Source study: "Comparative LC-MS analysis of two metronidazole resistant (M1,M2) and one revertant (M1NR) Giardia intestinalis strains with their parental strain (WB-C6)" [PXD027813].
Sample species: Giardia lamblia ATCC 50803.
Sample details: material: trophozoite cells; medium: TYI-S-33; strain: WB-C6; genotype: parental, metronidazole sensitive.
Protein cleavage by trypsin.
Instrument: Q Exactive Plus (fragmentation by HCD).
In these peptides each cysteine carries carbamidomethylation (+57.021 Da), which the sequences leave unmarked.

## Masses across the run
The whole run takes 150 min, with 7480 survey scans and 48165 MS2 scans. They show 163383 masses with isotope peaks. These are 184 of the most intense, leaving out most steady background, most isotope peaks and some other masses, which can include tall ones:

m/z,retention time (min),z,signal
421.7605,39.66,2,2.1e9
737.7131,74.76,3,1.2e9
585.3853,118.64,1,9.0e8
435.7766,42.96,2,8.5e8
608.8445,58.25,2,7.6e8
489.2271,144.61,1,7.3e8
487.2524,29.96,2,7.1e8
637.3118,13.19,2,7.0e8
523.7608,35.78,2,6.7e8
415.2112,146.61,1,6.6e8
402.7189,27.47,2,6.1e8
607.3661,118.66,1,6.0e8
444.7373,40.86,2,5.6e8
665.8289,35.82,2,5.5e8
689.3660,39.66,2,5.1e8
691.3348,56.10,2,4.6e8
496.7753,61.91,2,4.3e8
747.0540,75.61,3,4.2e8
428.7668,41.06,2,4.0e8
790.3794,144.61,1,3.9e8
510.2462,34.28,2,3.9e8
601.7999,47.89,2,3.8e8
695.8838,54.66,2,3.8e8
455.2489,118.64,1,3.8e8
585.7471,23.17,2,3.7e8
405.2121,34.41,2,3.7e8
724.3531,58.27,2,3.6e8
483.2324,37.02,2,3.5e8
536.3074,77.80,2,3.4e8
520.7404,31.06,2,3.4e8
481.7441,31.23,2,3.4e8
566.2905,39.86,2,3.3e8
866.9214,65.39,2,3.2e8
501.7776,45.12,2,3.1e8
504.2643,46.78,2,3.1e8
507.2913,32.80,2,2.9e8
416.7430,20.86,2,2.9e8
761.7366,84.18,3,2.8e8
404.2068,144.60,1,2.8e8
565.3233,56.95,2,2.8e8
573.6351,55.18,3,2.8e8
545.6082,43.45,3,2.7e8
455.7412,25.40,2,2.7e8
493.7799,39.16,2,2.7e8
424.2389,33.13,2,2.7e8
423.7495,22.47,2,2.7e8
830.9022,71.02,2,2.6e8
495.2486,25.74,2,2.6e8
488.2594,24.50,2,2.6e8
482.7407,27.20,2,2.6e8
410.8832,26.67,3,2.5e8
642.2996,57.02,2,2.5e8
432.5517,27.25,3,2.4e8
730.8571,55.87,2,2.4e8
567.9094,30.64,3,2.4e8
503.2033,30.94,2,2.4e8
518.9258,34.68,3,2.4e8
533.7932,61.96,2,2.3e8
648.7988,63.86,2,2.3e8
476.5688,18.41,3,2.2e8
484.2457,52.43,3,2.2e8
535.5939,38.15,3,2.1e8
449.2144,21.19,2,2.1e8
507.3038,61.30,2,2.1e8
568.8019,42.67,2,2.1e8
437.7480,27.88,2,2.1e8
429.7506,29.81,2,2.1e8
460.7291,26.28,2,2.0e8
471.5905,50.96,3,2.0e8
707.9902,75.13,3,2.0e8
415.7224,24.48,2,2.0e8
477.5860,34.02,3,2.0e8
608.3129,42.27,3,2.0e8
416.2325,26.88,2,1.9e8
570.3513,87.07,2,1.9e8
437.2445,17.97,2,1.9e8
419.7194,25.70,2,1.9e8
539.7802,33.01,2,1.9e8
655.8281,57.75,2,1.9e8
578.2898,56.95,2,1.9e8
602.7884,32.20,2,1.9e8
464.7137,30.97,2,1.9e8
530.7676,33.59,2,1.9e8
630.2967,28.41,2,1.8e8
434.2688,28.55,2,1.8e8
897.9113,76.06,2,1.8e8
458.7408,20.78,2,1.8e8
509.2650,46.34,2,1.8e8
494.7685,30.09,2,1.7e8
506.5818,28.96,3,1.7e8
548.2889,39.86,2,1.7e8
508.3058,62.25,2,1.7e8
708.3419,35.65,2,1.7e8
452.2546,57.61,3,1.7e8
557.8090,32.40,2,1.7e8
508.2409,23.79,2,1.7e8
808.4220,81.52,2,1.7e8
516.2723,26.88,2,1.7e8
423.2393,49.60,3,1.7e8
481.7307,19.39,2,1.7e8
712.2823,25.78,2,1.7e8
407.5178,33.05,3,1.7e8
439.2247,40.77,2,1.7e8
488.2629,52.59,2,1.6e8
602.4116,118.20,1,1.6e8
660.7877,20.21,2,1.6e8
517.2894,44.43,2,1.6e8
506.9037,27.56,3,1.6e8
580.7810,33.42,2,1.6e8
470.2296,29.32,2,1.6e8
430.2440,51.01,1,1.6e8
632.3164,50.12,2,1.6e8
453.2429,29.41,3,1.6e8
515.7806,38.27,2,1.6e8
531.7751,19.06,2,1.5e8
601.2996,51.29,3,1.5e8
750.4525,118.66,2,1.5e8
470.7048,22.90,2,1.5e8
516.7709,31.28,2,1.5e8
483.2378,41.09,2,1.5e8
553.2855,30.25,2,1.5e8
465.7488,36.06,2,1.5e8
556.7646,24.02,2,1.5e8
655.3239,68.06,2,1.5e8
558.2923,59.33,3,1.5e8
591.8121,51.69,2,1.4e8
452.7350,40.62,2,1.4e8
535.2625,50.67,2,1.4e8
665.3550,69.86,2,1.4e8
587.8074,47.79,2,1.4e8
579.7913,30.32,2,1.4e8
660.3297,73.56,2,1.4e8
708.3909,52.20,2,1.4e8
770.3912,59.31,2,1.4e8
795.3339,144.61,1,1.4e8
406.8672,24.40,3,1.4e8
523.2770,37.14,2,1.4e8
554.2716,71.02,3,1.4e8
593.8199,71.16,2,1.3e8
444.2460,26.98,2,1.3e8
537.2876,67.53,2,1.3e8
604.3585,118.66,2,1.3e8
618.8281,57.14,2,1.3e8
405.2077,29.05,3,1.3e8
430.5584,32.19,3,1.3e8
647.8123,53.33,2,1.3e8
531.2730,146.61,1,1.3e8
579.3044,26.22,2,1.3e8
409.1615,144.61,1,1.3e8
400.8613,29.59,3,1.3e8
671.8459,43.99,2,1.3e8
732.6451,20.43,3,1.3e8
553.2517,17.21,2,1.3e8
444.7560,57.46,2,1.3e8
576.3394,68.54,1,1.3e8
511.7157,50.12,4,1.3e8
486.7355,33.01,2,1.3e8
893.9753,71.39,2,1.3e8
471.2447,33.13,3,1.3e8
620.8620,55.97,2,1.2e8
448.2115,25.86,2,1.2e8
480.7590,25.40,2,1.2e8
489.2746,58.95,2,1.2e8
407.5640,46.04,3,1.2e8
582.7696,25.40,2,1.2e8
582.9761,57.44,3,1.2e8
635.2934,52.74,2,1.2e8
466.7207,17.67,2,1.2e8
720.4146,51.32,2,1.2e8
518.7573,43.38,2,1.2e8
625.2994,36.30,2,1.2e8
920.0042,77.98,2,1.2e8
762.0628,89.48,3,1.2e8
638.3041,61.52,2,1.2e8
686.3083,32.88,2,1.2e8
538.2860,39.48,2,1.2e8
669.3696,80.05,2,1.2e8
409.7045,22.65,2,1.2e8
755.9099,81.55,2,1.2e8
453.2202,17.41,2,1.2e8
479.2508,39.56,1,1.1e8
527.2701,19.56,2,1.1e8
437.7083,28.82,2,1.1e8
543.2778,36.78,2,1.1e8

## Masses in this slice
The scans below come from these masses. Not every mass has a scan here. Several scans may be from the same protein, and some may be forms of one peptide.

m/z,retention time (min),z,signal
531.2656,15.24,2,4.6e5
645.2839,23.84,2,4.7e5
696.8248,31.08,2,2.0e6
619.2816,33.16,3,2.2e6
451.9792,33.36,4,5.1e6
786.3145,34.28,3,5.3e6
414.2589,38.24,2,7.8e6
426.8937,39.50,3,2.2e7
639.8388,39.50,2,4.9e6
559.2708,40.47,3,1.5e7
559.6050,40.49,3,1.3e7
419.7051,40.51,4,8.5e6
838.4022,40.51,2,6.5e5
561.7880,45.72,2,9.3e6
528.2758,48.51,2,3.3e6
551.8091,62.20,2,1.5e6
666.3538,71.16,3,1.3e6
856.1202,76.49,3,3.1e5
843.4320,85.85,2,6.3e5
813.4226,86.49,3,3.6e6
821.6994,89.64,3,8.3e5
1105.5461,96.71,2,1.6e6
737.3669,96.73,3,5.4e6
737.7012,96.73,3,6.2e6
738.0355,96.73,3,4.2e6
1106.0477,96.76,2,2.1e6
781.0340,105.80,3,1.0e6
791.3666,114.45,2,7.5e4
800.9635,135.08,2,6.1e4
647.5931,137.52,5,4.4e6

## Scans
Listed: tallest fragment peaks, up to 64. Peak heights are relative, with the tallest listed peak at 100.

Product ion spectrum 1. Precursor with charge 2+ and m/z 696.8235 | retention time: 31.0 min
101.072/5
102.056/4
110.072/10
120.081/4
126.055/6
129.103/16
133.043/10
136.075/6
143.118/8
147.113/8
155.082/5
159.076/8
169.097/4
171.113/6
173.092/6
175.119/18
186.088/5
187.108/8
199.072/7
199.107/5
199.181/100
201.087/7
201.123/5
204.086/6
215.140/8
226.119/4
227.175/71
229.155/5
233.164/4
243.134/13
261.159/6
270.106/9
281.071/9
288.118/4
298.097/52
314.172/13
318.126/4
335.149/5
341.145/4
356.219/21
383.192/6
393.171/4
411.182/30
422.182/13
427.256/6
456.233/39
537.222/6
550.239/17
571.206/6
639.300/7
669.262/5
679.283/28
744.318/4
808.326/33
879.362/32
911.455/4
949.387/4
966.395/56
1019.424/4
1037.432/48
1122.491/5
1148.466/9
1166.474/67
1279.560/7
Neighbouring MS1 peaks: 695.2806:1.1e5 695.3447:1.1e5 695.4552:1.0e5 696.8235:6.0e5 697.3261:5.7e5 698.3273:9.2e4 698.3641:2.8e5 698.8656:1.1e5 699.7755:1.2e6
Proposed peptide: ILEASAEEQSCR - 99%
Matched peaks:
m/z 101.072: Q immonium
m/z 102.056: E immonium
m/z 133.043: C(cam) immonium
m/z 159.076: int(AS)
m/z 173.092: int(EA-CO)
m/z 175.119: y1
m/z 199.181: a2
m/z 201.087: int(EA)
m/z 215.140: int(LE-CO)
m/z 227.175: b2
m/z 243.134: int(LE)
m/z 288.118: int(EAS)
m/z 314.172: int(LEA)
m/z 318.126: y2-NH3
m/z 335.149: y2
m/z 356.219: b3
m/z 422.182: y3
m/z 427.256: b4
m/z 550.239: y4
m/z 679.283: y5
m/z 808.326: y6
m/z 879.362: y7
m/z 966.395: y8
m/z 1019.424: y9-H2O
m/z 1037.432: y9
m/z 1148.466: y10-H2O
m/z 1166.474: y10
m/z 1279.560: y11

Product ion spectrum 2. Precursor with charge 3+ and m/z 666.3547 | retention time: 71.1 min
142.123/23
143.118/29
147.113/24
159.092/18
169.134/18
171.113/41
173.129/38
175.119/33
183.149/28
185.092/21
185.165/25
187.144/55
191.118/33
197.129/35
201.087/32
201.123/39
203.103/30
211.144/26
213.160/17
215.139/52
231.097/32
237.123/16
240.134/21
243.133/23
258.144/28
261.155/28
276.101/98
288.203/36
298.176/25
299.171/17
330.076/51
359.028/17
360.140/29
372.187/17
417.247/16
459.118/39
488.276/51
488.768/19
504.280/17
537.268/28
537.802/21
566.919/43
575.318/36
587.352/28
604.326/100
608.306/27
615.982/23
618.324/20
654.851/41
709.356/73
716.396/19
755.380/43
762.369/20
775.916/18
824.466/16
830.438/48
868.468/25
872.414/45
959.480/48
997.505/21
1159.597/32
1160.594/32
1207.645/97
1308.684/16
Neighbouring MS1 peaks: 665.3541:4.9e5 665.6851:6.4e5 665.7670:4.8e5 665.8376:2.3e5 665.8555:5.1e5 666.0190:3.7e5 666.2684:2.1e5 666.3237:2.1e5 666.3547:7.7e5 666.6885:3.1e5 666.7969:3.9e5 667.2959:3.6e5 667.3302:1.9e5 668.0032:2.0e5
Proposed peptide: ITTEELTPLELHENLSR isolated at M+2 - 99%
Matched peaks:
m/z 175.119: y1
m/z 187.144: a2
m/z 197.129: b2-H2O
m/z 215.139: b2
m/z 298.176: b3-H2O
m/z 360.140: int(TEE)
m/z 604.326: y10²⁺
m/z 618.324: y5
m/z 654.851: y11²⁺
m/z 755.380: y6
m/z 775.916: y13²⁺
m/z 868.468: y7
m/z 997.505: y8
m/z 1207.645: y10
m/z 1308.684: y11

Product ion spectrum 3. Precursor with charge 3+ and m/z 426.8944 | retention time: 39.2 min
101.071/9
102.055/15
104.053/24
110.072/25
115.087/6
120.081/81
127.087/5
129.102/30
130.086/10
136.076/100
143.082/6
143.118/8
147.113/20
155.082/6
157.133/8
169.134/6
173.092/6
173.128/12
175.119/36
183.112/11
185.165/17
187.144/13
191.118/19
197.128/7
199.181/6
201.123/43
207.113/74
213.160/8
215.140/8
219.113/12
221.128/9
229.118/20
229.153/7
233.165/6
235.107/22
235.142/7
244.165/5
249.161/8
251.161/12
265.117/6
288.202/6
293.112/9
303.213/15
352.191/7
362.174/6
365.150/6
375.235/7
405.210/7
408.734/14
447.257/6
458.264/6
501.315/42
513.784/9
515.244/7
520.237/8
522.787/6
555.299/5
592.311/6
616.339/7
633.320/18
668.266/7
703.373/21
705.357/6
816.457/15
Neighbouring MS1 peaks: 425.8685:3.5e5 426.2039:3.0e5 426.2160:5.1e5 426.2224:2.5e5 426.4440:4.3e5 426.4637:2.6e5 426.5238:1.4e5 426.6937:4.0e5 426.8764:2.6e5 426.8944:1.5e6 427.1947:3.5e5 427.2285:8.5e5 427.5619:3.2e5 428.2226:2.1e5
Proposed peptide: AYEVLSDPTKR - 99%
Matched peaks:
m/z 102.055: E immonium
m/z 136.076: Y immonium
m/z 175.119: y1
m/z 207.113: a2
m/z 235.107: b2
m/z 251.161: y4²⁺
m/z 303.213: y2
m/z 352.191: y6²⁺
m/z 408.734: y7²⁺
m/z 458.264: y8²⁺
m/z 501.315: y4
m/z 513.784: y9-H2O²⁺
m/z 522.787: y9²⁺
m/z 616.339: y5
m/z 703.373: y6
m/z 816.457: y7

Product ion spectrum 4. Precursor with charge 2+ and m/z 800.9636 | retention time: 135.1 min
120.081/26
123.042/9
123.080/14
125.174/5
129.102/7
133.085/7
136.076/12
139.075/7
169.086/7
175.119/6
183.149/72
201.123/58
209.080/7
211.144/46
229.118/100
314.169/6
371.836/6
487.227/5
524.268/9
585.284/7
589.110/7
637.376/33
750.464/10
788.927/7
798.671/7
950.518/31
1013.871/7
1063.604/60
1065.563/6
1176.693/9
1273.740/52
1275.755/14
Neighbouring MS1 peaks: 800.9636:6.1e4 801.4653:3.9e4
Proposed peptide: DLVPILAELIFTEK - 90%
Matched peaks:
m/z 120.081: F immonium
m/z 129.102: y1-H2O
m/z 183.149: int(PI-CO)
m/z 201.123: a2
m/z 211.144: int(PI)
m/z 229.118: b2
m/z 314.169: int(LAE)
m/z 524.268: y4
m/z 637.376: y11²⁺
m/z 950.518: y8
m/z 1063.604: y9
m/z 1176.693: y10
m/z 1273.740: y11

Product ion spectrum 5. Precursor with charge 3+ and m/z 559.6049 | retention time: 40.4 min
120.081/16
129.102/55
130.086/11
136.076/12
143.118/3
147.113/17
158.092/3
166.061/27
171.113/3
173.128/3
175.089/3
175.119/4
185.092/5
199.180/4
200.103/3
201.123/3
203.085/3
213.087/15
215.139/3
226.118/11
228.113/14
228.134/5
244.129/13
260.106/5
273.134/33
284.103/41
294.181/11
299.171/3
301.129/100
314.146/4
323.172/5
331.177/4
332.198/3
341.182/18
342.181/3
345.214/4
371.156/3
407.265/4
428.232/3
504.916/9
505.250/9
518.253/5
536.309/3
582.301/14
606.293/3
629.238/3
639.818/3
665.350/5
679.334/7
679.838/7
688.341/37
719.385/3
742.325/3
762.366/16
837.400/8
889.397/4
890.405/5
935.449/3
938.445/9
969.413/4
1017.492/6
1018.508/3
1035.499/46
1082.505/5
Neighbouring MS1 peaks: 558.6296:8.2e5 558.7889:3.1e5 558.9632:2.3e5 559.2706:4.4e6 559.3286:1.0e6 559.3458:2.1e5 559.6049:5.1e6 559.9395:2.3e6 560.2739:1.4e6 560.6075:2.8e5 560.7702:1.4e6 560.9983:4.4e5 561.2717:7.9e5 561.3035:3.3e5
Proposed peptide: YHPDKPTGDEELFK isolated at M+1 - 99%
Matched peaks:
m/z 120.081: F immonium
m/z 129.102: y1-H2O
m/z 130.086: y1-NH3
m/z 136.076: Y immonium
m/z 147.113: y1
m/z 185.092: int(PD-CO)
m/z 213.087: int(PD)
m/z 244.129: int(DK)
m/z 273.134: a2
m/z 294.181: y2
m/z 301.129: b2
m/z 341.182: int(PDK)
m/z 371.156: int(PTGD)
m/z 407.265: y3
m/z 504.916: y13³⁺
m/z 505.250: y13³⁺ 13C
m/z 518.253: y9²⁺
m/z 536.309: y4
m/z 582.301: y10²⁺
m/z 629.238: int(PTGDEE)
m/z 639.818: y11²⁺
m/z 665.350: y5
m/z 679.334: y12-H2O²⁺
m/z 679.838: y12-H2O²⁺ 13C
m/z 688.341: y12²⁺
m/z 762.366: y6-H2O
m/z 837.400: y7
m/z 938.445: y8
m/z 1017.492: y9-H2O
m/z 1035.499: y9

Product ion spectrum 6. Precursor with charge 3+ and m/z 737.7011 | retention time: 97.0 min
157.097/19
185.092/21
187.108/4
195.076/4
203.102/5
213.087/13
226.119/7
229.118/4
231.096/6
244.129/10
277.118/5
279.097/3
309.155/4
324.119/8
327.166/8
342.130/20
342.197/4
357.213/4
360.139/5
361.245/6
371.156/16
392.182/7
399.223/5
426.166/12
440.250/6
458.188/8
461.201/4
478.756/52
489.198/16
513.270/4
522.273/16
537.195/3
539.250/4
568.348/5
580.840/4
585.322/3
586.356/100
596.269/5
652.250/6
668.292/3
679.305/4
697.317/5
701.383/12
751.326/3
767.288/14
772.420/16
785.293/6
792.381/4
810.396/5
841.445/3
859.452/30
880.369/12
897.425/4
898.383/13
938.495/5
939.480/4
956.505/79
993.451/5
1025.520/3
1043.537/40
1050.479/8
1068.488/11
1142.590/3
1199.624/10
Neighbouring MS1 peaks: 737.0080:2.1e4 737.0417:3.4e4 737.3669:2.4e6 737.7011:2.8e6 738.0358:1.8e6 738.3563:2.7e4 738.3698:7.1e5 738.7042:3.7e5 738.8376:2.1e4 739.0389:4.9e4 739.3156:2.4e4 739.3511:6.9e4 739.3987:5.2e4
Proposed peptide: ETEFYDLLGVSPSADPQTIK isolated at M+1 - 99%
Matched peaks:
m/z 157.097: int(GV)
m/z 185.092: int(SP)
m/z 187.108: int(VS)
m/z 203.102: a2
m/z 213.087: b2-H2O
m/z 226.119: int(PQ)
m/z 229.118: int(DL)
m/z 231.096: b2
m/z 244.129: int(GVS)
m/z 277.118: int(EF)
m/z 279.097: int(YD)
m/z 309.155: int(PQT-H2O)
m/z 327.166: int(PQT)
m/z 342.130: b3-H2O
m/z 357.213: int(LGVS)
m/z 360.139: b3
m/z 361.245: y3
m/z 371.156: int(PSAD)
m/z 392.182: int(YDL)
m/z 399.223: int(DLLG)
m/z 426.166: int(FYD)
m/z 440.250: int(PQTI)
m/z 478.756: y9²⁺
m/z 489.198: b4-H2O
m/z 513.270: y10-H2O²⁺
m/z 522.273: y10²⁺
m/z 539.250: int(FYDL)
m/z 568.348: y5-H2O
m/z 586.356: y5
m/z 596.269: int(PSADPQ)
m/z 701.383: y6
m/z 767.288: b6-H2O
m/z 772.420: y7
m/z 785.293: b6
m/z 841.445: y8-H2O
m/z 859.452: y8
m/z 880.369: b7-H2O
m/z 898.383: b7
m/z 938.495: y9-H2O
m/z 939.480: y9-NH3
m/z 956.505: y9
m/z 993.451: b8-H2O
m/z 1025.520: y10-H2O
m/z 1043.537: y10
m/z 1050.479: b9-H2O
m/z 1068.488: b9
m/z 1199.624: y12

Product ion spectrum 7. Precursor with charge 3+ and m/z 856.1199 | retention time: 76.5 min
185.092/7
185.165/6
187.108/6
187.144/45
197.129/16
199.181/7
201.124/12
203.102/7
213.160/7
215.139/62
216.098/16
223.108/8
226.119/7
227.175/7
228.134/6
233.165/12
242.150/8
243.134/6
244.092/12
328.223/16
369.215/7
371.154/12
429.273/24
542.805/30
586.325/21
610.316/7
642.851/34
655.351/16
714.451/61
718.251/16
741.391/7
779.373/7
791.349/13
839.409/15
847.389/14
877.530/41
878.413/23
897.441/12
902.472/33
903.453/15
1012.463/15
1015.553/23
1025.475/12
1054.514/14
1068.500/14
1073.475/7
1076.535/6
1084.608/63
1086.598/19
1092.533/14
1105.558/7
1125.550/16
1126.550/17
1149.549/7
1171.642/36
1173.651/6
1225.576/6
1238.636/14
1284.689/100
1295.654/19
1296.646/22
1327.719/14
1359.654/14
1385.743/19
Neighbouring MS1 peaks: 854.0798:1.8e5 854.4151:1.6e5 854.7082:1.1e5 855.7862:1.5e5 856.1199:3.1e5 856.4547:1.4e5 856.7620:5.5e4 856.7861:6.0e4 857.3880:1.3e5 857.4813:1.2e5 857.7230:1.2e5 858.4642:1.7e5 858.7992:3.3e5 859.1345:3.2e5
Proposed peptide: VKETEFYDLLGVSPSADPQTIKK isolated at M+1 - 90%
Matched peaks:
m/z 542.805: y10²⁺
m/z 586.325: y11²⁺
m/z 655.351: y13-H2O²⁺
m/z 714.451: y6
m/z 741.391: b13²⁺
m/z 897.441: b7
m/z 1012.463: b8
m/z 1084.608: y10
m/z 1125.550: b9
m/z 1126.550: b9 13C
m/z 1171.642: y11
m/z 1238.636: b10
m/z 1295.654: b11
m/z 1296.646: b11 13C
m/z 1327.719: y13

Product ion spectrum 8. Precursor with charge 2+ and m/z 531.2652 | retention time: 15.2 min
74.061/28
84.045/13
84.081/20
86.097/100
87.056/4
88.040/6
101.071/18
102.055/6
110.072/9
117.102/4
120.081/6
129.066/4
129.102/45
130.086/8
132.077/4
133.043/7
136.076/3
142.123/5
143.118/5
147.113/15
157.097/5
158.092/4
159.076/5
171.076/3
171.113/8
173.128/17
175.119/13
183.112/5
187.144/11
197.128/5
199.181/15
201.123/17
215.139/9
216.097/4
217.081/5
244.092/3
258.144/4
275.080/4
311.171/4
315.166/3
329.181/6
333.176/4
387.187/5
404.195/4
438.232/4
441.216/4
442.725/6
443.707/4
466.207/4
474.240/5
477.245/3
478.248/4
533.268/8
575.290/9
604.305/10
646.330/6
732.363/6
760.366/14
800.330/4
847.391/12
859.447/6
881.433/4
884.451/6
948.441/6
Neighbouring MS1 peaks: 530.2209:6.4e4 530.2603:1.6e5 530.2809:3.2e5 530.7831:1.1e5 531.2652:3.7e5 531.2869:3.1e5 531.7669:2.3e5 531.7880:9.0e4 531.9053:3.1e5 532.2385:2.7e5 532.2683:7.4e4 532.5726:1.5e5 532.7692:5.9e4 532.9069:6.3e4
Proposed peptide: ITDQATAADR - 99%
Matched peaks:
m/z 74.061: T immonium
m/z 84.045: Q-NH3 immonium
m/z 86.097: L/I immonium
m/z 88.040: D immonium
m/z 101.071: Q immonium
m/z 158.092: y1-NH3
m/z 175.119: y1
m/z 187.144: a2
m/z 197.128: b2-H2O
m/z 215.139: b2
m/z 315.166: int(ATAA)
m/z 466.207: y9-NH3²⁺
m/z 533.268: y5
m/z 604.305: y6
m/z 732.363: y7
m/z 847.391: y8
m/z 948.441: y9

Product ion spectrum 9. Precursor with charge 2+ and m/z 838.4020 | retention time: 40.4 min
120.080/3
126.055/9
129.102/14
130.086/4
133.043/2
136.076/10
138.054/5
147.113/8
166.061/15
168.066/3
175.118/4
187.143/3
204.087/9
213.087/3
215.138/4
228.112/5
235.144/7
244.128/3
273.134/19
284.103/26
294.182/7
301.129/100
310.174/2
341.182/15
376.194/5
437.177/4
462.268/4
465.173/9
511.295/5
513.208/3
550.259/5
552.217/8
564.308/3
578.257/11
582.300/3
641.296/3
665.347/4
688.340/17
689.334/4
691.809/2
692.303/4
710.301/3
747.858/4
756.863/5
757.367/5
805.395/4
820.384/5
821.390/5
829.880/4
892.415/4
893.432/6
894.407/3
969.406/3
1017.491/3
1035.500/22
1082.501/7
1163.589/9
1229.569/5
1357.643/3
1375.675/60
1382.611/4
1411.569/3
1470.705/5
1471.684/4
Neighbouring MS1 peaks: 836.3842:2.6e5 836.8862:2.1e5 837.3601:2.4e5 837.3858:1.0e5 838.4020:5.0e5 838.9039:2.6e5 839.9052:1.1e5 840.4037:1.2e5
Proposed peptide: YHPDKPTGDEELFK - 99%
Matched peaks:
m/z 120.080: F immonium
m/z 129.102: y1-H2O
m/z 130.086: y1-NH3
m/z 136.076: Y immonium
m/z 147.113: y1
m/z 213.087: int(PD)
m/z 244.128: int(DK)
m/z 273.134: a2
m/z 294.182: y2
m/z 301.129: b2
m/z 341.182: int(PDK)
m/z 513.208: b4
m/z 582.300: y10²⁺
m/z 641.296: b5
m/z 665.347: y5
m/z 688.340: y12²⁺
m/z 691.809: b12²⁺
m/z 747.858: y13-H2O²⁺
m/z 756.863: y13²⁺
m/z 757.367: y13²⁺ 13C
m/z 820.384: y7-NH3
m/z 821.390: b7-H2O
m/z 829.880: precursor-NH3²⁺
m/z 1017.491: y9-H2O
m/z 1035.500: y9
m/z 1163.589: y10
m/z 1357.643: y12-H2O
m/z 1375.675: y12
m/z 1382.611: b12

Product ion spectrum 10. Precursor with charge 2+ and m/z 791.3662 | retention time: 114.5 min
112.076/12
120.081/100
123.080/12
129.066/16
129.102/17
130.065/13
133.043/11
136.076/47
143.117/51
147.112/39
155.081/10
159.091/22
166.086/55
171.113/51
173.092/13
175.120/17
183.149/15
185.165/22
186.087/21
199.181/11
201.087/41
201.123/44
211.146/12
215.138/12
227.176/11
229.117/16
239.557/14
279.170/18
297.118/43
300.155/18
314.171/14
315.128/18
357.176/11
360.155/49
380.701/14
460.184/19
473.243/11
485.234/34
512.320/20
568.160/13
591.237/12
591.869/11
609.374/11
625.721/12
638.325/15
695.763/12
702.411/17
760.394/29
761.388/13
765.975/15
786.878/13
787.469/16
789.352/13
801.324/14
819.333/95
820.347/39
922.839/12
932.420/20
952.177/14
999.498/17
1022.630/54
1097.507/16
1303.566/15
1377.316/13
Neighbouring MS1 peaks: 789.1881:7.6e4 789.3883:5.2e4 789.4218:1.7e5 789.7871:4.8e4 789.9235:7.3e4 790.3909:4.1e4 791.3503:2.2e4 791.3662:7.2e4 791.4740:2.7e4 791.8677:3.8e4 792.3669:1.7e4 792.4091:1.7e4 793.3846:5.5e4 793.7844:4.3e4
Proposed peptide: GIEGQPMSGSPFDIF - 99%
Matched peaks:
m/z 120.081: F immonium
m/z 143.117: a2
m/z 166.086: y1
m/z 171.113: b2
m/z 279.170: y2
m/z 297.118: int(EGQ-H2O)
m/z 300.155: b3
m/z 315.128: int(EGQ)
m/z 357.176: b4
m/z 360.155: int(PFD)
m/z 460.184: int(PMSGS)
m/z 485.234: b5
m/z 638.325: y5
m/z 1097.507: y10
m/z 1303.566: b13

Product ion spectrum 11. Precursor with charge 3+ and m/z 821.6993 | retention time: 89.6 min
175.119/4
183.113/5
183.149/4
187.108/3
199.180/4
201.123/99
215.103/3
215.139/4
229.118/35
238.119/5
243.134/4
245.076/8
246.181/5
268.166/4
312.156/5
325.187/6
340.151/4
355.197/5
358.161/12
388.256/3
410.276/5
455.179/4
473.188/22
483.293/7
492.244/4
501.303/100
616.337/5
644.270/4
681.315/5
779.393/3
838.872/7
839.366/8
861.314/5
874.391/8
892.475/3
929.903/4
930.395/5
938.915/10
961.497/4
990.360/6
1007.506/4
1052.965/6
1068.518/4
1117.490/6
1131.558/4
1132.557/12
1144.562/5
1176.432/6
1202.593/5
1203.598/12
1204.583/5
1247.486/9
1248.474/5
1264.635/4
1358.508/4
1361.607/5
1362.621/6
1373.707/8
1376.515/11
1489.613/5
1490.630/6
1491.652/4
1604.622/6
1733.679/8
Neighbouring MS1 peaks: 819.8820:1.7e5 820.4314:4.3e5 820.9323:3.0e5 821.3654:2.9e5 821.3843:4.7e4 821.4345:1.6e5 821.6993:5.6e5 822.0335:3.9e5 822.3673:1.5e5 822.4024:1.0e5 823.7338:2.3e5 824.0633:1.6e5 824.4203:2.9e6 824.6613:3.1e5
Proposed peptide: DIEDIEAWEGCHDLYDPGTVK isolated at M+1 - 99%
Matched peaks:
m/z 201.123: a2
m/z 215.139: int(IE-CO)
m/z 229.118: b2
m/z 243.134: int(IE)
m/z 245.076: int(ED)
m/z 246.181: y2
m/z 340.151: b3-H2O
m/z 355.197: int(PGTV)
m/z 358.161: b3
m/z 455.179: b4-H2O
m/z 473.188: b4
m/z 483.293: y5-H2O
m/z 501.303: y5
m/z 681.315: y12²⁺
m/z 779.393: y7
m/z 838.872: y14²⁺
m/z 839.366: y14²⁺ 13C
m/z 874.391: y15²⁺
m/z 892.475: y8
m/z 929.903: y16-H2O²⁺
m/z 930.395: y16-NH3²⁺
m/z 938.915: y16²⁺
m/z 1007.506: y9
m/z 1052.965: y18²⁺
m/z 1117.490: y19²⁺
m/z 1144.562: y10
m/z 1361.607: y12
m/z 1362.621: y12 13C

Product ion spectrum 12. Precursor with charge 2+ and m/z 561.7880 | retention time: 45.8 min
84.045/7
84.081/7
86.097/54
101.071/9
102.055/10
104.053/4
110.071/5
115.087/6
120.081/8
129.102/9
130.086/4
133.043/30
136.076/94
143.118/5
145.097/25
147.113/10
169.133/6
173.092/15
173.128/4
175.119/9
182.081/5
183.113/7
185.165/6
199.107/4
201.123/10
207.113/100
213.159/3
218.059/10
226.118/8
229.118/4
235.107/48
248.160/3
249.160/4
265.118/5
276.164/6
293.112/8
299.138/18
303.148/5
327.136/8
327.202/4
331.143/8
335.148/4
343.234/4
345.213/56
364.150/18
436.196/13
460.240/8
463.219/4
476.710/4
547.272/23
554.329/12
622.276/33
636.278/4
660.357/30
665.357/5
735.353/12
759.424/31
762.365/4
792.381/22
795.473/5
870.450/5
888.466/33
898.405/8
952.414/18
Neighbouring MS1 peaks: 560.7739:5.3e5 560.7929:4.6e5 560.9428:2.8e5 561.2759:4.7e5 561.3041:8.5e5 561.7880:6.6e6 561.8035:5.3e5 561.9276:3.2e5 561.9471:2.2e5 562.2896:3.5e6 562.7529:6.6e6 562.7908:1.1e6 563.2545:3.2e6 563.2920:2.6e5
Relative to scan 3, the neutral mass is about 156.10 Da lighter. The peaks in common include that scan's b2. Moved by the same mass: scan 3's y2 to 147.113 (y1 here), y4 to 345.213 (y3 here), y5 to 460.240 (y4 here), y6 to 547.272 (y5 here), y7 to 660.357 (y6 here).
Proposed peptide: AYEVLSDPTK - 99%
Matched peaks:
m/z 84.045: E-H2O immonium
m/z 84.081: K-NH3 immonium
m/z 86.097: L/I immonium
m/z 102.055: E immonium
m/z 129.102: y1-H2O
m/z 130.086: y1-NH3
m/z 136.076: Y immonium
m/z 147.113: y1
m/z 173.128: int(LS-CO)
m/z 183.113: int(LS-H2O)
m/z 185.165: int(VL-CO)
m/z 199.107: int(PT)
m/z 201.123: int(LS)
m/z 207.113: a2
m/z 213.159: int(VL)
m/z 229.118: int(EV)
m/z 235.107: b2
m/z 248.160: y2
m/z 265.118: int(YE-CO)
m/z 293.112: int(YE)
m/z 327.202: y3-H2O
m/z 345.213: y3
m/z 364.150: b3
m/z 460.240: y4
m/z 463.219: b4
m/z 547.272: y5
m/z 660.357: y6
m/z 759.424: y7
m/z 870.450: y8-H2O
m/z 888.466: y8
Likely interfering peptide: TACGIWTCR, charge 2, m/z 562.75; its peaks: b2 173.092, y1 175.119, y2 335.148, y3 436.196, y4 622.276, y6 792.381, y7 952.414

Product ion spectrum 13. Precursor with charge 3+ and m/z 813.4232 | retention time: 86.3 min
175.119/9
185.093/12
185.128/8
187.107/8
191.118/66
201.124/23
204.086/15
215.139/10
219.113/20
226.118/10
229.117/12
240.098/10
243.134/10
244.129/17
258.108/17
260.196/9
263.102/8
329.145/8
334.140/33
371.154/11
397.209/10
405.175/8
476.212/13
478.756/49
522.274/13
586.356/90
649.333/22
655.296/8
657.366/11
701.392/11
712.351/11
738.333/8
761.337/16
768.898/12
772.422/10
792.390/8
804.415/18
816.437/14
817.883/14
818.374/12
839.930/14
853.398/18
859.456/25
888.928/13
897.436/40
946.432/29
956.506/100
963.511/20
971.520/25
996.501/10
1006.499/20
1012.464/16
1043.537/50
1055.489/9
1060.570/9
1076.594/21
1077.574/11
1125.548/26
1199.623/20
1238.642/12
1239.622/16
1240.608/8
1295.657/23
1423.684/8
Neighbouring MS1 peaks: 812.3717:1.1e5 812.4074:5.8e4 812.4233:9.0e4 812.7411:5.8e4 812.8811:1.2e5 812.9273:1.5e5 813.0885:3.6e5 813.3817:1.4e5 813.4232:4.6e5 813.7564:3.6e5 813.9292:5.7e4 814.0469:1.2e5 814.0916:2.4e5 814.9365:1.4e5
Proposed peptide: VKETEFYDLLGVSPSADPQTIK isolated at M+1 - 99%
Matched peaks:
m/z 185.093: int(SP)
m/z 187.107: int(VS)
m/z 201.124: int(DL-CO)
m/z 215.139: int(TI)
m/z 226.118: int(PQ)
m/z 229.117: int(DL)
m/z 244.129: int(GVS)
m/z 260.196: y2
m/z 371.154: int(PSAD)
m/z 478.756: y9²⁺
m/z 522.274: y10²⁺
m/z 586.356: y5
m/z 772.422: y7
m/z 859.456: y8
m/z 897.436: b7
m/z 956.506: y9
m/z 1012.464: b8
m/z 1043.537: y10
m/z 1125.548: b9
m/z 1199.623: y12
m/z 1238.642: b10
m/z 1295.657: b11

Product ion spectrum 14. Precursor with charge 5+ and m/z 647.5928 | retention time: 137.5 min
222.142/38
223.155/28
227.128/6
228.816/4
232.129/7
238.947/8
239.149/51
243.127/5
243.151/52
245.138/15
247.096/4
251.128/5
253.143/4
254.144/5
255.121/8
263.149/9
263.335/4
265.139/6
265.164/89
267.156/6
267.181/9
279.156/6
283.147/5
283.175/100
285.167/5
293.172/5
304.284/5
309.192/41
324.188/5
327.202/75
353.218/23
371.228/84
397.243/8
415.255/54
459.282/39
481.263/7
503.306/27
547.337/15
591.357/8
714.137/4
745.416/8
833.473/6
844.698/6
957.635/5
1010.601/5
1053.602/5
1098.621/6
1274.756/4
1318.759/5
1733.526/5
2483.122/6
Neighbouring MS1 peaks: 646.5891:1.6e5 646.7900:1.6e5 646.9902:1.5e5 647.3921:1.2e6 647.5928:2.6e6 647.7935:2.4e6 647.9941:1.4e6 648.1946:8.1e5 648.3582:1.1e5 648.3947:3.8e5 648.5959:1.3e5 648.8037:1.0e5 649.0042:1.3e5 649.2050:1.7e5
Proposed peptide: no confident match

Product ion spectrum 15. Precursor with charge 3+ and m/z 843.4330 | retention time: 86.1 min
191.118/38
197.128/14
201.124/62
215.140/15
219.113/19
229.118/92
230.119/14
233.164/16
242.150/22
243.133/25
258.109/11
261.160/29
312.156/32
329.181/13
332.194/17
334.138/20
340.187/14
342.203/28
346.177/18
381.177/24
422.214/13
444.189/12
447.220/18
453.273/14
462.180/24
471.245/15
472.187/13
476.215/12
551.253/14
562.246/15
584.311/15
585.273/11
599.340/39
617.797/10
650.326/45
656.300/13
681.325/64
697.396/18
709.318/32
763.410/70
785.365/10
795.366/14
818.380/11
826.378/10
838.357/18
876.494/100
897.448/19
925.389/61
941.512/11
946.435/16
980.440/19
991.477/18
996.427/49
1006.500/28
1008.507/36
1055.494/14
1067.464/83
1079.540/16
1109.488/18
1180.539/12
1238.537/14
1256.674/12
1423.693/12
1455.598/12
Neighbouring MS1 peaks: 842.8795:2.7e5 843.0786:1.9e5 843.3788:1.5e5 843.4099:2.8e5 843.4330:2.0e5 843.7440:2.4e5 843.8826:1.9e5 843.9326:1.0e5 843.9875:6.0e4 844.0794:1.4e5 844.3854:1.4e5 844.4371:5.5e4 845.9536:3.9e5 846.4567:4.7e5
Proposed peptide: not identified

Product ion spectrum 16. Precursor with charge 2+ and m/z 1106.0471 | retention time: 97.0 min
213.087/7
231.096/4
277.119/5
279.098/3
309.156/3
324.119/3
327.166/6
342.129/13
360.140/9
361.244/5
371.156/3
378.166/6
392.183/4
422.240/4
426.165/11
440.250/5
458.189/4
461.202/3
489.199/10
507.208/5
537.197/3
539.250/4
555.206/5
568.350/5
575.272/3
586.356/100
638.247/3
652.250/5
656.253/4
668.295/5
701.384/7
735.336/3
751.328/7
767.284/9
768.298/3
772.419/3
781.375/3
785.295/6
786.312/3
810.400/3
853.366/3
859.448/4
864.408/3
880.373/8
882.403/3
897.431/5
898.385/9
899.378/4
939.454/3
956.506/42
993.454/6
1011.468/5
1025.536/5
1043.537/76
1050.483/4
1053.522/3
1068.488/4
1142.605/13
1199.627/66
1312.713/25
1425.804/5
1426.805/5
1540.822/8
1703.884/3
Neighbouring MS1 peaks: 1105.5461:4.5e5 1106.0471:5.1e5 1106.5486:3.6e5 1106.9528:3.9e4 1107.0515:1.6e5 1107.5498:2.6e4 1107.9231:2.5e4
Proposed peptide: ETEFYDLLGVSPSADPQTIK isolated at M+1 - 99%
Matched peaks:
m/z 213.087: b2-H2O
m/z 231.096: b2
m/z 277.119: int(EF)
m/z 279.098: int(YD)
m/z 309.156: int(PQT-H2O)
m/z 327.166: int(PQT)
m/z 342.129: b3-H2O
m/z 360.140: b3
m/z 361.244: y3
m/z 371.156: int(PSAD)
m/z 378.166: int(TEF)
m/z 392.183: int(YDL)
m/z 426.165: int(FYD)
m/z 440.250: int(PQTI)
m/z 489.199: b4-H2O
m/z 507.208: b4
m/z 539.250: int(FYDL)
m/z 555.206: int(EFYD)
m/z 568.350: y5-H2O
m/z 586.356: y5
m/z 701.384: y6
m/z 767.284: b6-H2O
m/z 772.419: y7
m/z 785.295: b6
m/z 859.448: y8
m/z 880.373: b7-H2O
m/z 898.385: b7
m/z 956.506: y9
m/z 993.454: b8-H2O
m/z 1011.468: b8
m/z 1025.536: y10-H2O
m/z 1043.537: y10
m/z 1050.483: b9-H2O
m/z 1068.488: b9
m/z 1142.605: y11
m/z 1199.627: y12
m/z 1312.713: y13
m/z 1425.804: y14
m/z 1426.805: y14 13C
m/z 1540.822: y15
m/z 1703.884: y16

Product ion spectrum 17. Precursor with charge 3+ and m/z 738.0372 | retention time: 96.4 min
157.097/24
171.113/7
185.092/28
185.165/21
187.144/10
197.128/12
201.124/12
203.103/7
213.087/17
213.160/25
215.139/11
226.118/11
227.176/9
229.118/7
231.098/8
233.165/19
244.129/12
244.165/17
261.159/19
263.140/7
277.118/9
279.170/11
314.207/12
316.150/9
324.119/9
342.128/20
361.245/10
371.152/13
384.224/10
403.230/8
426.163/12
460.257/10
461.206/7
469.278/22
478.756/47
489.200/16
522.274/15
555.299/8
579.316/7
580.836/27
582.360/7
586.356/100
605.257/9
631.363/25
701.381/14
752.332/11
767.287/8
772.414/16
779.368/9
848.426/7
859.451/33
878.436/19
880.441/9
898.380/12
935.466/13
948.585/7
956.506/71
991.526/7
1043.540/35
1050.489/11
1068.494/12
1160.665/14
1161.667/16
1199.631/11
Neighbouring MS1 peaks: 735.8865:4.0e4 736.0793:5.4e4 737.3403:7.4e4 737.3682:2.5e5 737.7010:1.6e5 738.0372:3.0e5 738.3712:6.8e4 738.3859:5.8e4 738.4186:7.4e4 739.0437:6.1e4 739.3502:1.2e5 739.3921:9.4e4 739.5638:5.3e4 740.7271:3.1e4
Proposed peptide: ETEFYDLLGVSPSADPQTIK isolated at M+2 - 99%
Matched peaks:
m/z 157.097: int(GV)
m/z 171.113: int(LG)
m/z 185.092: int(SP)
m/z 187.144: int(TI-CO)
m/z 197.128: int(TI-H2O)
m/z 201.124: int(DL-CO)
m/z 203.103: a2
m/z 213.087: b2-H2O
m/z 215.139: int(TI)
m/z 226.118: int(PQ)
m/z 227.176: int(LL)
m/z 229.118: int(DL)
m/z 231.098: b2
m/z 244.129: int(GVS)
m/z 277.118: int(EF)
m/z 342.128: b3-H2O
m/z 361.245: y3
m/z 478.756: y9²⁺
m/z 489.200: b4-H2O
m/z 522.274: y10²⁺
m/z 586.356: y5
m/z 701.381: y6
m/z 767.287: b6-H2O
m/z 772.414: y7
m/z 859.451: y8
m/z 898.380: b7
m/z 956.506: y9
m/z 1043.540: y10
m/z 1050.489: b9-H2O
m/z 1068.494: b9
m/z 1199.631: y12

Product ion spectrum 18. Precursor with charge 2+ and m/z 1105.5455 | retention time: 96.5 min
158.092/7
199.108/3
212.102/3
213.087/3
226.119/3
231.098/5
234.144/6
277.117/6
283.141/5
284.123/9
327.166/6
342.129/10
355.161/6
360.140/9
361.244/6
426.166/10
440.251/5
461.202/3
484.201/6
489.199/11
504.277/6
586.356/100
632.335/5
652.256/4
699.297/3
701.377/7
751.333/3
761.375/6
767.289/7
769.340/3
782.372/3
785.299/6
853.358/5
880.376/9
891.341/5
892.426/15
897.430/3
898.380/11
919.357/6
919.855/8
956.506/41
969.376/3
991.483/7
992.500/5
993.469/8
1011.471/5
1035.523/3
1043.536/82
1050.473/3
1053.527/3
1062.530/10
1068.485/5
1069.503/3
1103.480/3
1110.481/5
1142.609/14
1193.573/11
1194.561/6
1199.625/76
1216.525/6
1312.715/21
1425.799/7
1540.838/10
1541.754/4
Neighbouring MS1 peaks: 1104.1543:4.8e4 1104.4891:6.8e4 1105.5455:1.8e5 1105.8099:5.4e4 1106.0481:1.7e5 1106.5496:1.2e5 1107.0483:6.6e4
Proposed peptide: ETEFYDLLGVSPSADPQTIK - 99%
Matched peaks:
m/z 213.087: b2-H2O
m/z 226.119: int(PQ)
m/z 231.098: b2
m/z 277.117: int(EF)
m/z 284.123: int(ADP)
m/z 327.166: int(PQT)
m/z 342.129: b3-H2O
m/z 360.140: b3
m/z 361.244: y3
m/z 426.166: int(FYD)
m/z 440.251: int(PQTI)
m/z 489.199: b4-H2O
m/z 586.356: y5
m/z 652.256: b5-H2O
m/z 701.377: y6
m/z 767.289: b6-H2O
m/z 785.299: b6
m/z 880.376: b7-H2O
m/z 898.380: b7
m/z 956.506: y9
m/z 993.469: b8-H2O
m/z 1011.471: b8
m/z 1043.536: y10
m/z 1050.473: b9-H2O
m/z 1068.485: b9
m/z 1142.609: y11
m/z 1199.625: y12
m/z 1312.715: y13
m/z 1425.799: y14
m/z 1540.838: y15

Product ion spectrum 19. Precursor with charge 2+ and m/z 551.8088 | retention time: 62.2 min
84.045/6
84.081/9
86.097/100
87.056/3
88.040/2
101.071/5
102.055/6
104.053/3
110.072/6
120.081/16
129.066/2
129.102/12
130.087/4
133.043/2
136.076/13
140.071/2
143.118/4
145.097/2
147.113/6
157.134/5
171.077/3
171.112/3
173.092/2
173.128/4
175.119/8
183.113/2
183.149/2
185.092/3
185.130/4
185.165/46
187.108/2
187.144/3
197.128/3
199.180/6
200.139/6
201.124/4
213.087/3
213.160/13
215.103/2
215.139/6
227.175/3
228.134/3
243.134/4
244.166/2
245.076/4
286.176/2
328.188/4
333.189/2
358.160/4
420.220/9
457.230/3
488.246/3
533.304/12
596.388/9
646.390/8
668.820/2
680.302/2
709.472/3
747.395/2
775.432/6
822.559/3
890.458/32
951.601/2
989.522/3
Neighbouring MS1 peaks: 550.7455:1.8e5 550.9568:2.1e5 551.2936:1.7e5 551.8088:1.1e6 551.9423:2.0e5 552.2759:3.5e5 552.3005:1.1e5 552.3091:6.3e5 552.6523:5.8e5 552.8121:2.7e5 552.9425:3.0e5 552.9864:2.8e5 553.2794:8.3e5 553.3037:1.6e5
Proposed peptide: LVDELLSSAR - 99%
Matched peaks:
m/z 84.045: E-H2O immonium
m/z 86.097: L/I immonium
m/z 88.040: D immonium
m/z 102.055: E immonium
m/z 173.128: int(LS-CO)
m/z 175.119: y1
m/z 183.113: int(LS-H2O)
m/z 185.165: a2
m/z 187.108: int(VD-CO)
m/z 199.180: int(LL-CO)
m/z 201.124: int(LS)
m/z 213.160: b2
m/z 215.103: int(VD)
m/z 215.139: int(EL-CO)
m/z 227.175: int(LL)
m/z 243.134: int(EL)
m/z 245.076: int(DE)
m/z 328.188: b3
m/z 333.189: y3
m/z 358.160: int(DEL)
m/z 420.220: y4
m/z 457.230: b4
m/z 533.304: y5
m/z 646.390: y6
m/z 775.432: y7
m/z 890.458: y8
m/z 989.522: y9

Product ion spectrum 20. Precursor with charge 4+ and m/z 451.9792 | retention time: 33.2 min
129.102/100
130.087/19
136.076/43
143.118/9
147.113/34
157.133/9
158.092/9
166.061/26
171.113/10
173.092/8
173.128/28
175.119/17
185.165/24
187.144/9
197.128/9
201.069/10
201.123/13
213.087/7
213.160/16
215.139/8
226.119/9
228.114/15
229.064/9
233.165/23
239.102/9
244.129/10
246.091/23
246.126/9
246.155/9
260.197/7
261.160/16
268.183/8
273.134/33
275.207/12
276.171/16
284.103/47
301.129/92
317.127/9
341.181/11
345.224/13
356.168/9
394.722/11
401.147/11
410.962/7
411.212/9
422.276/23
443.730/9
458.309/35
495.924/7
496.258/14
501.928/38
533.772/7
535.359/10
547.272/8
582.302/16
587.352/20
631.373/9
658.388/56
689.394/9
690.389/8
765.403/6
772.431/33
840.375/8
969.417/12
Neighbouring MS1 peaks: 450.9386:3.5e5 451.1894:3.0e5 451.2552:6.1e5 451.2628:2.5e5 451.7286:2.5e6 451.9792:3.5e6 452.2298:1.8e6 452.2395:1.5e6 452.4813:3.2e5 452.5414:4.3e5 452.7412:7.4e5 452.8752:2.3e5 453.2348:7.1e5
Proposed peptide: YHPDKPTGDEELFKK isolated at M+1 - 99%
Matched peaks:
m/z 129.102: y1-H2O
m/z 130.087: y1-NH3
m/z 136.076: Y immonium
m/z 147.113: y1
m/z 268.183: y4²⁺
m/z 273.134: a2
m/z 275.207: y2
m/z 301.129: b2
m/z 341.181: int(PDK)
m/z 410.962: y14⁴⁺
m/z 411.212: y14⁴⁺ 13C
m/z 422.276: y3
m/z 501.928: y13³⁺
m/z 533.772: y9²⁺
m/z 535.359: y4
m/z 582.302: y10²⁺

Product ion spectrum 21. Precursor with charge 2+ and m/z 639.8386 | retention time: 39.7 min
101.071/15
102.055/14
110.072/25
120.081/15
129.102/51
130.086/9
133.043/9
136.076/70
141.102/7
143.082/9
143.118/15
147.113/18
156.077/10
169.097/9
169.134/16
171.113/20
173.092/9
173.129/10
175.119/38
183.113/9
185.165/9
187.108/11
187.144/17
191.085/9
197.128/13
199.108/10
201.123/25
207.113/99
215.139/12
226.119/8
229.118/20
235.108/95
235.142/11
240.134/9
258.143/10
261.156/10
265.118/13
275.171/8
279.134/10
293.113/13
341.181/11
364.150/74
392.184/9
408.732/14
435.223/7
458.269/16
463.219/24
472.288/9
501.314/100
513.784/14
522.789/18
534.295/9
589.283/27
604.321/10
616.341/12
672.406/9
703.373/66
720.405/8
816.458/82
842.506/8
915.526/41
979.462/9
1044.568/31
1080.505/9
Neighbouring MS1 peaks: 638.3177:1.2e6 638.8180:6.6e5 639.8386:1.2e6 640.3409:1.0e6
The same neutral mass as scan 3, in a different charge state. The peaks in common include that scan's y1, y4, y5, y6, y7, y7²⁺, y8²⁺ and y9²⁺.
Proposed peptide: AYEVLSDPTKR - 99%
Matched peaks:
m/z 102.055: E immonium
m/z 136.076: Y immonium
m/z 171.113: int(PT-CO)
m/z 173.129: int(LS-CO)
m/z 175.119: y1
m/z 183.113: int(LS-H2O)
m/z 199.108: int(PT)
m/z 201.123: int(LS)
m/z 207.113: a2
m/z 229.118: int(EV)
m/z 235.108: b2
m/z 265.118: int(YE-CO)
m/z 293.113: int(YE)
m/z 364.150: b3
m/z 392.184: int(YEV)
m/z 408.732: y7²⁺
m/z 435.223: a4
m/z 458.269: y8²⁺
m/z 463.219: b4
m/z 501.314: y4
m/z 513.784: y9-H2O²⁺
m/z 522.789: y9²⁺
m/z 604.321: y10²⁺
m/z 616.341: y5
m/z 703.373: y6
m/z 816.458: y7
m/z 915.526: y8
m/z 1044.568: y9

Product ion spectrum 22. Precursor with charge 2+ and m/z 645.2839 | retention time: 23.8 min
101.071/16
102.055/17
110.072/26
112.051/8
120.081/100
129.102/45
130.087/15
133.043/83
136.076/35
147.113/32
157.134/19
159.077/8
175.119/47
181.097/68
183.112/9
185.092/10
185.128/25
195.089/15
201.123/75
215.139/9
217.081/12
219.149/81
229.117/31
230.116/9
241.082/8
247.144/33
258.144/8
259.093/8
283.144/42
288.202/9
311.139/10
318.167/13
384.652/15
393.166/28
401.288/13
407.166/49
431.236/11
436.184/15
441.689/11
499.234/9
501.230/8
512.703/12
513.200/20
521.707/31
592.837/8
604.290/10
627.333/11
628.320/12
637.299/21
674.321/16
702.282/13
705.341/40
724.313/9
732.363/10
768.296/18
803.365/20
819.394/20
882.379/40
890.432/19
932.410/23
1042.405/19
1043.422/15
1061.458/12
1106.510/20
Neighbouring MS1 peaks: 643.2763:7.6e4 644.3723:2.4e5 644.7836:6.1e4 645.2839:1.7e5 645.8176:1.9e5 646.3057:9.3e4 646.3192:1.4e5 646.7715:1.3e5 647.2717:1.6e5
Proposed peptide: DLEEEDQQQR - 99%
Matched peaks:
m/z 101.071: Q immonium
m/z 102.055: E immonium
m/z 175.119: y1
m/z 201.123: a2
m/z 229.117: b2
m/z 431.236: y3
m/z 674.321: y5
m/z 803.365: y6
m/z 932.410: y7
m/z 1061.458: y8

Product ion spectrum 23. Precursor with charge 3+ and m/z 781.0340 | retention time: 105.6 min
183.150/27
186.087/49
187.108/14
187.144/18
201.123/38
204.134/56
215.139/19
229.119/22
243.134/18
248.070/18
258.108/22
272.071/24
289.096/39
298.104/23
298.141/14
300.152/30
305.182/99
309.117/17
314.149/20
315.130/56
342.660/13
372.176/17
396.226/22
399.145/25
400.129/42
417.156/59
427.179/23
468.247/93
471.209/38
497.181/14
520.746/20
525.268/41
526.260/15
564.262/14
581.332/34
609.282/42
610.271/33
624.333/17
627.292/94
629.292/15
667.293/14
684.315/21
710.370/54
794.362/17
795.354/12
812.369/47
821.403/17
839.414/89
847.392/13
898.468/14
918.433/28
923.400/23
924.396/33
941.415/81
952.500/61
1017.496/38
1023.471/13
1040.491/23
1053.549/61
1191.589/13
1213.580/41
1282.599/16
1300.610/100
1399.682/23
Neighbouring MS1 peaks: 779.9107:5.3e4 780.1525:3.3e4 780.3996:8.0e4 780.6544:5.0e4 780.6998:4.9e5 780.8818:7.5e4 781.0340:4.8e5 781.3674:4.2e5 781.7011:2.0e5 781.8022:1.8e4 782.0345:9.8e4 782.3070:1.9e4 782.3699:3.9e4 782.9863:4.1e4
Proposed peptide: QCQPIGQEVSCTLEELYTGK isolated at M+1 - 99%
Matched peaks:
m/z 186.087: int(GQ)
m/z 187.108: y2-NH3
m/z 187.144: int(TL-CO)
m/z 201.123: int(EV-CO)
m/z 204.134: y2
m/z 215.139: int(TL)
m/z 229.119: int(EV)
m/z 243.134: int(LE)
m/z 248.070: int(SC)
m/z 258.108: int(QE)
m/z 272.071: b2-NH3
m/z 289.096: b2
m/z 305.182: y3
m/z 315.130: int(GQE)
m/z 372.176: int(LEE)
m/z 396.226: int(QPIG)
m/z 399.145: b3-H2O
m/z 400.129: b3-NH3
m/z 417.156: b3
m/z 468.247: y4
m/z 497.181: b4-NH3
m/z 525.268: int(PIGQE)
m/z 581.332: y5
m/z 609.282: b5-H2O
m/z 610.271: b5-NH3
m/z 624.333: int(PIGQEV)
m/z 627.292: b5
m/z 667.293: b6-NH3
m/z 684.315: b6
m/z 710.370: y6
m/z 794.362: b7-H2O
m/z 795.354: b7-NH3
m/z 812.369: b7
m/z 821.403: y7-H2O
m/z 839.414: y7
m/z 923.400: b8-H2O
m/z 924.396: b8-NH3
m/z 941.415: b8
m/z 952.500: y8
m/z 1017.496: y18-H2O²⁺
m/z 1040.491: b9
m/z 1053.549: y9
m/z 1213.580: y10
m/z 1282.599: y11-H2O
m/z 1300.610: y11
m/z 1399.682: y12

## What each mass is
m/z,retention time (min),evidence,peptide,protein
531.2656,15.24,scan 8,ITDQATAADR,SMC1 beta-like protein (A8BPQ8)
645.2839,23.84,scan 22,DLEEEDQQQR,SMC1 beta-like protein (A8BPQ8)
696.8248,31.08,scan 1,ILEASAEEQSCR,Uncharacterized protein (A8B4X8)
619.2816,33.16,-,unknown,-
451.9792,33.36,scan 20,YHPDKPTGDEELFKK isolated at M+1,Chaperone protein DnaJ subfamily A (A8BQU9)
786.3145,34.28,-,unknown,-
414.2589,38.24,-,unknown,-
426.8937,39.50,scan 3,AYEVLSDPTKR,Chaperone protein DnaJ subfamily A (A8BQU9)
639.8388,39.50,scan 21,AYEVLSDPTKR,Chaperone protein DnaJ subfamily A (A8BQU9)
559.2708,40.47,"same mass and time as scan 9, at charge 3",YHPDKPTGDEELFK,Chaperone protein DnaJ subfamily A (A8BQU9)
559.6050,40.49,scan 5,YHPDKPTGDEELFK isolated at M+1,Chaperone protein DnaJ subfamily A (A8BQU9)
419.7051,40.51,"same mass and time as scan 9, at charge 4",YHPDKPTGDEELFK,Chaperone protein DnaJ subfamily A (A8BQU9)
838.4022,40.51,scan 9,YHPDKPTGDEELFK,Chaperone protein DnaJ subfamily A (A8BQU9)
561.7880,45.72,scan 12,AYEVLSDPTK,Chaperone protein DnaJ subfamily A (A8BQU9)
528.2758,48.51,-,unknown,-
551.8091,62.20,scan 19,LVDELLSSAR,Uncharacterized protein (A8B4X8)
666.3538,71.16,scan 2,ITTEELTPLELHENLSR isolated at M+2,Uncharacterized protein (A8B4X8)
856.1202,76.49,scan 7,VKETEFYDLLGVSPSADPQTIKK isolated at M+1,Chaperone protein DnaJ subfamily A (A8BQU9)
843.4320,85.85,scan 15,unknown,-
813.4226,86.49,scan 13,VKETEFYDLLGVSPSADPQTIK isolated at M+1,Chaperone protein DnaJ subfamily A (A8BQU9)
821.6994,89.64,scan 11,DIEDIEAWEGCHDLYDPGTVK isolated at M+1,Uncharacterized protein (A8B4X8)
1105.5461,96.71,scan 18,ETEFYDLLGVSPSADPQTIK,Chaperone protein DnaJ subfamily A (A8BQU9)
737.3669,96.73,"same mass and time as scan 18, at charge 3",ETEFYDLLGVSPSADPQTIK,Chaperone protein DnaJ subfamily A (A8BQU9)
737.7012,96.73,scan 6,ETEFYDLLGVSPSADPQTIK isolated at M+1,Chaperone protein DnaJ subfamily A (A8BQU9)
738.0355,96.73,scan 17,ETEFYDLLGVSPSADPQTIK isolated at M+2,Chaperone protein DnaJ subfamily A (A8BQU9)
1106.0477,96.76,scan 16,ETEFYDLLGVSPSADPQTIK isolated at M+1,Chaperone protein DnaJ subfamily A (A8BQU9)
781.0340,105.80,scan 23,QCQPIGQEVSCTLEELYTGK isolated at M+1,Chaperone protein DnaJ subfamily A (A8BQU9)
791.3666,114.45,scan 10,GIEGQPMSGSPFDIF,Chaperone protein DnaJ subfamily A (A8BQU9)
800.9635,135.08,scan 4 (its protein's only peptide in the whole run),DLVPILAELIFTEK,N-acetyltransferase-like protein (A8BXS3) (rests on one peptide)
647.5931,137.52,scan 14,unknown,-

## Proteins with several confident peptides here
- Scans 1, 2, 11 and 19: 4 peptides of Uncharacterized protein (GL50803_008745, A8B4X8). These scans cover residues 36-62, 134-154 and 709-720 of its 1414 residues.
- Scans 3, 5, 6, 7, 9, 10, 12, 13, 16, 17, 18, 20, 21 and 23: 9 peptides of Chaperone protein DnaJ subfamily A (GL50803_009808, A8BQU9). These scans cover residues 2-24, 33-47, 51-61, 71-85 and 101-120 of its 409 residues.
- Scans 8 and 22: 2 peptides of SMC1 beta-like protein (GL50803_0016188, A8BPQ8). These scans cover residues 582-591 and 861-870 of its 1353 residues.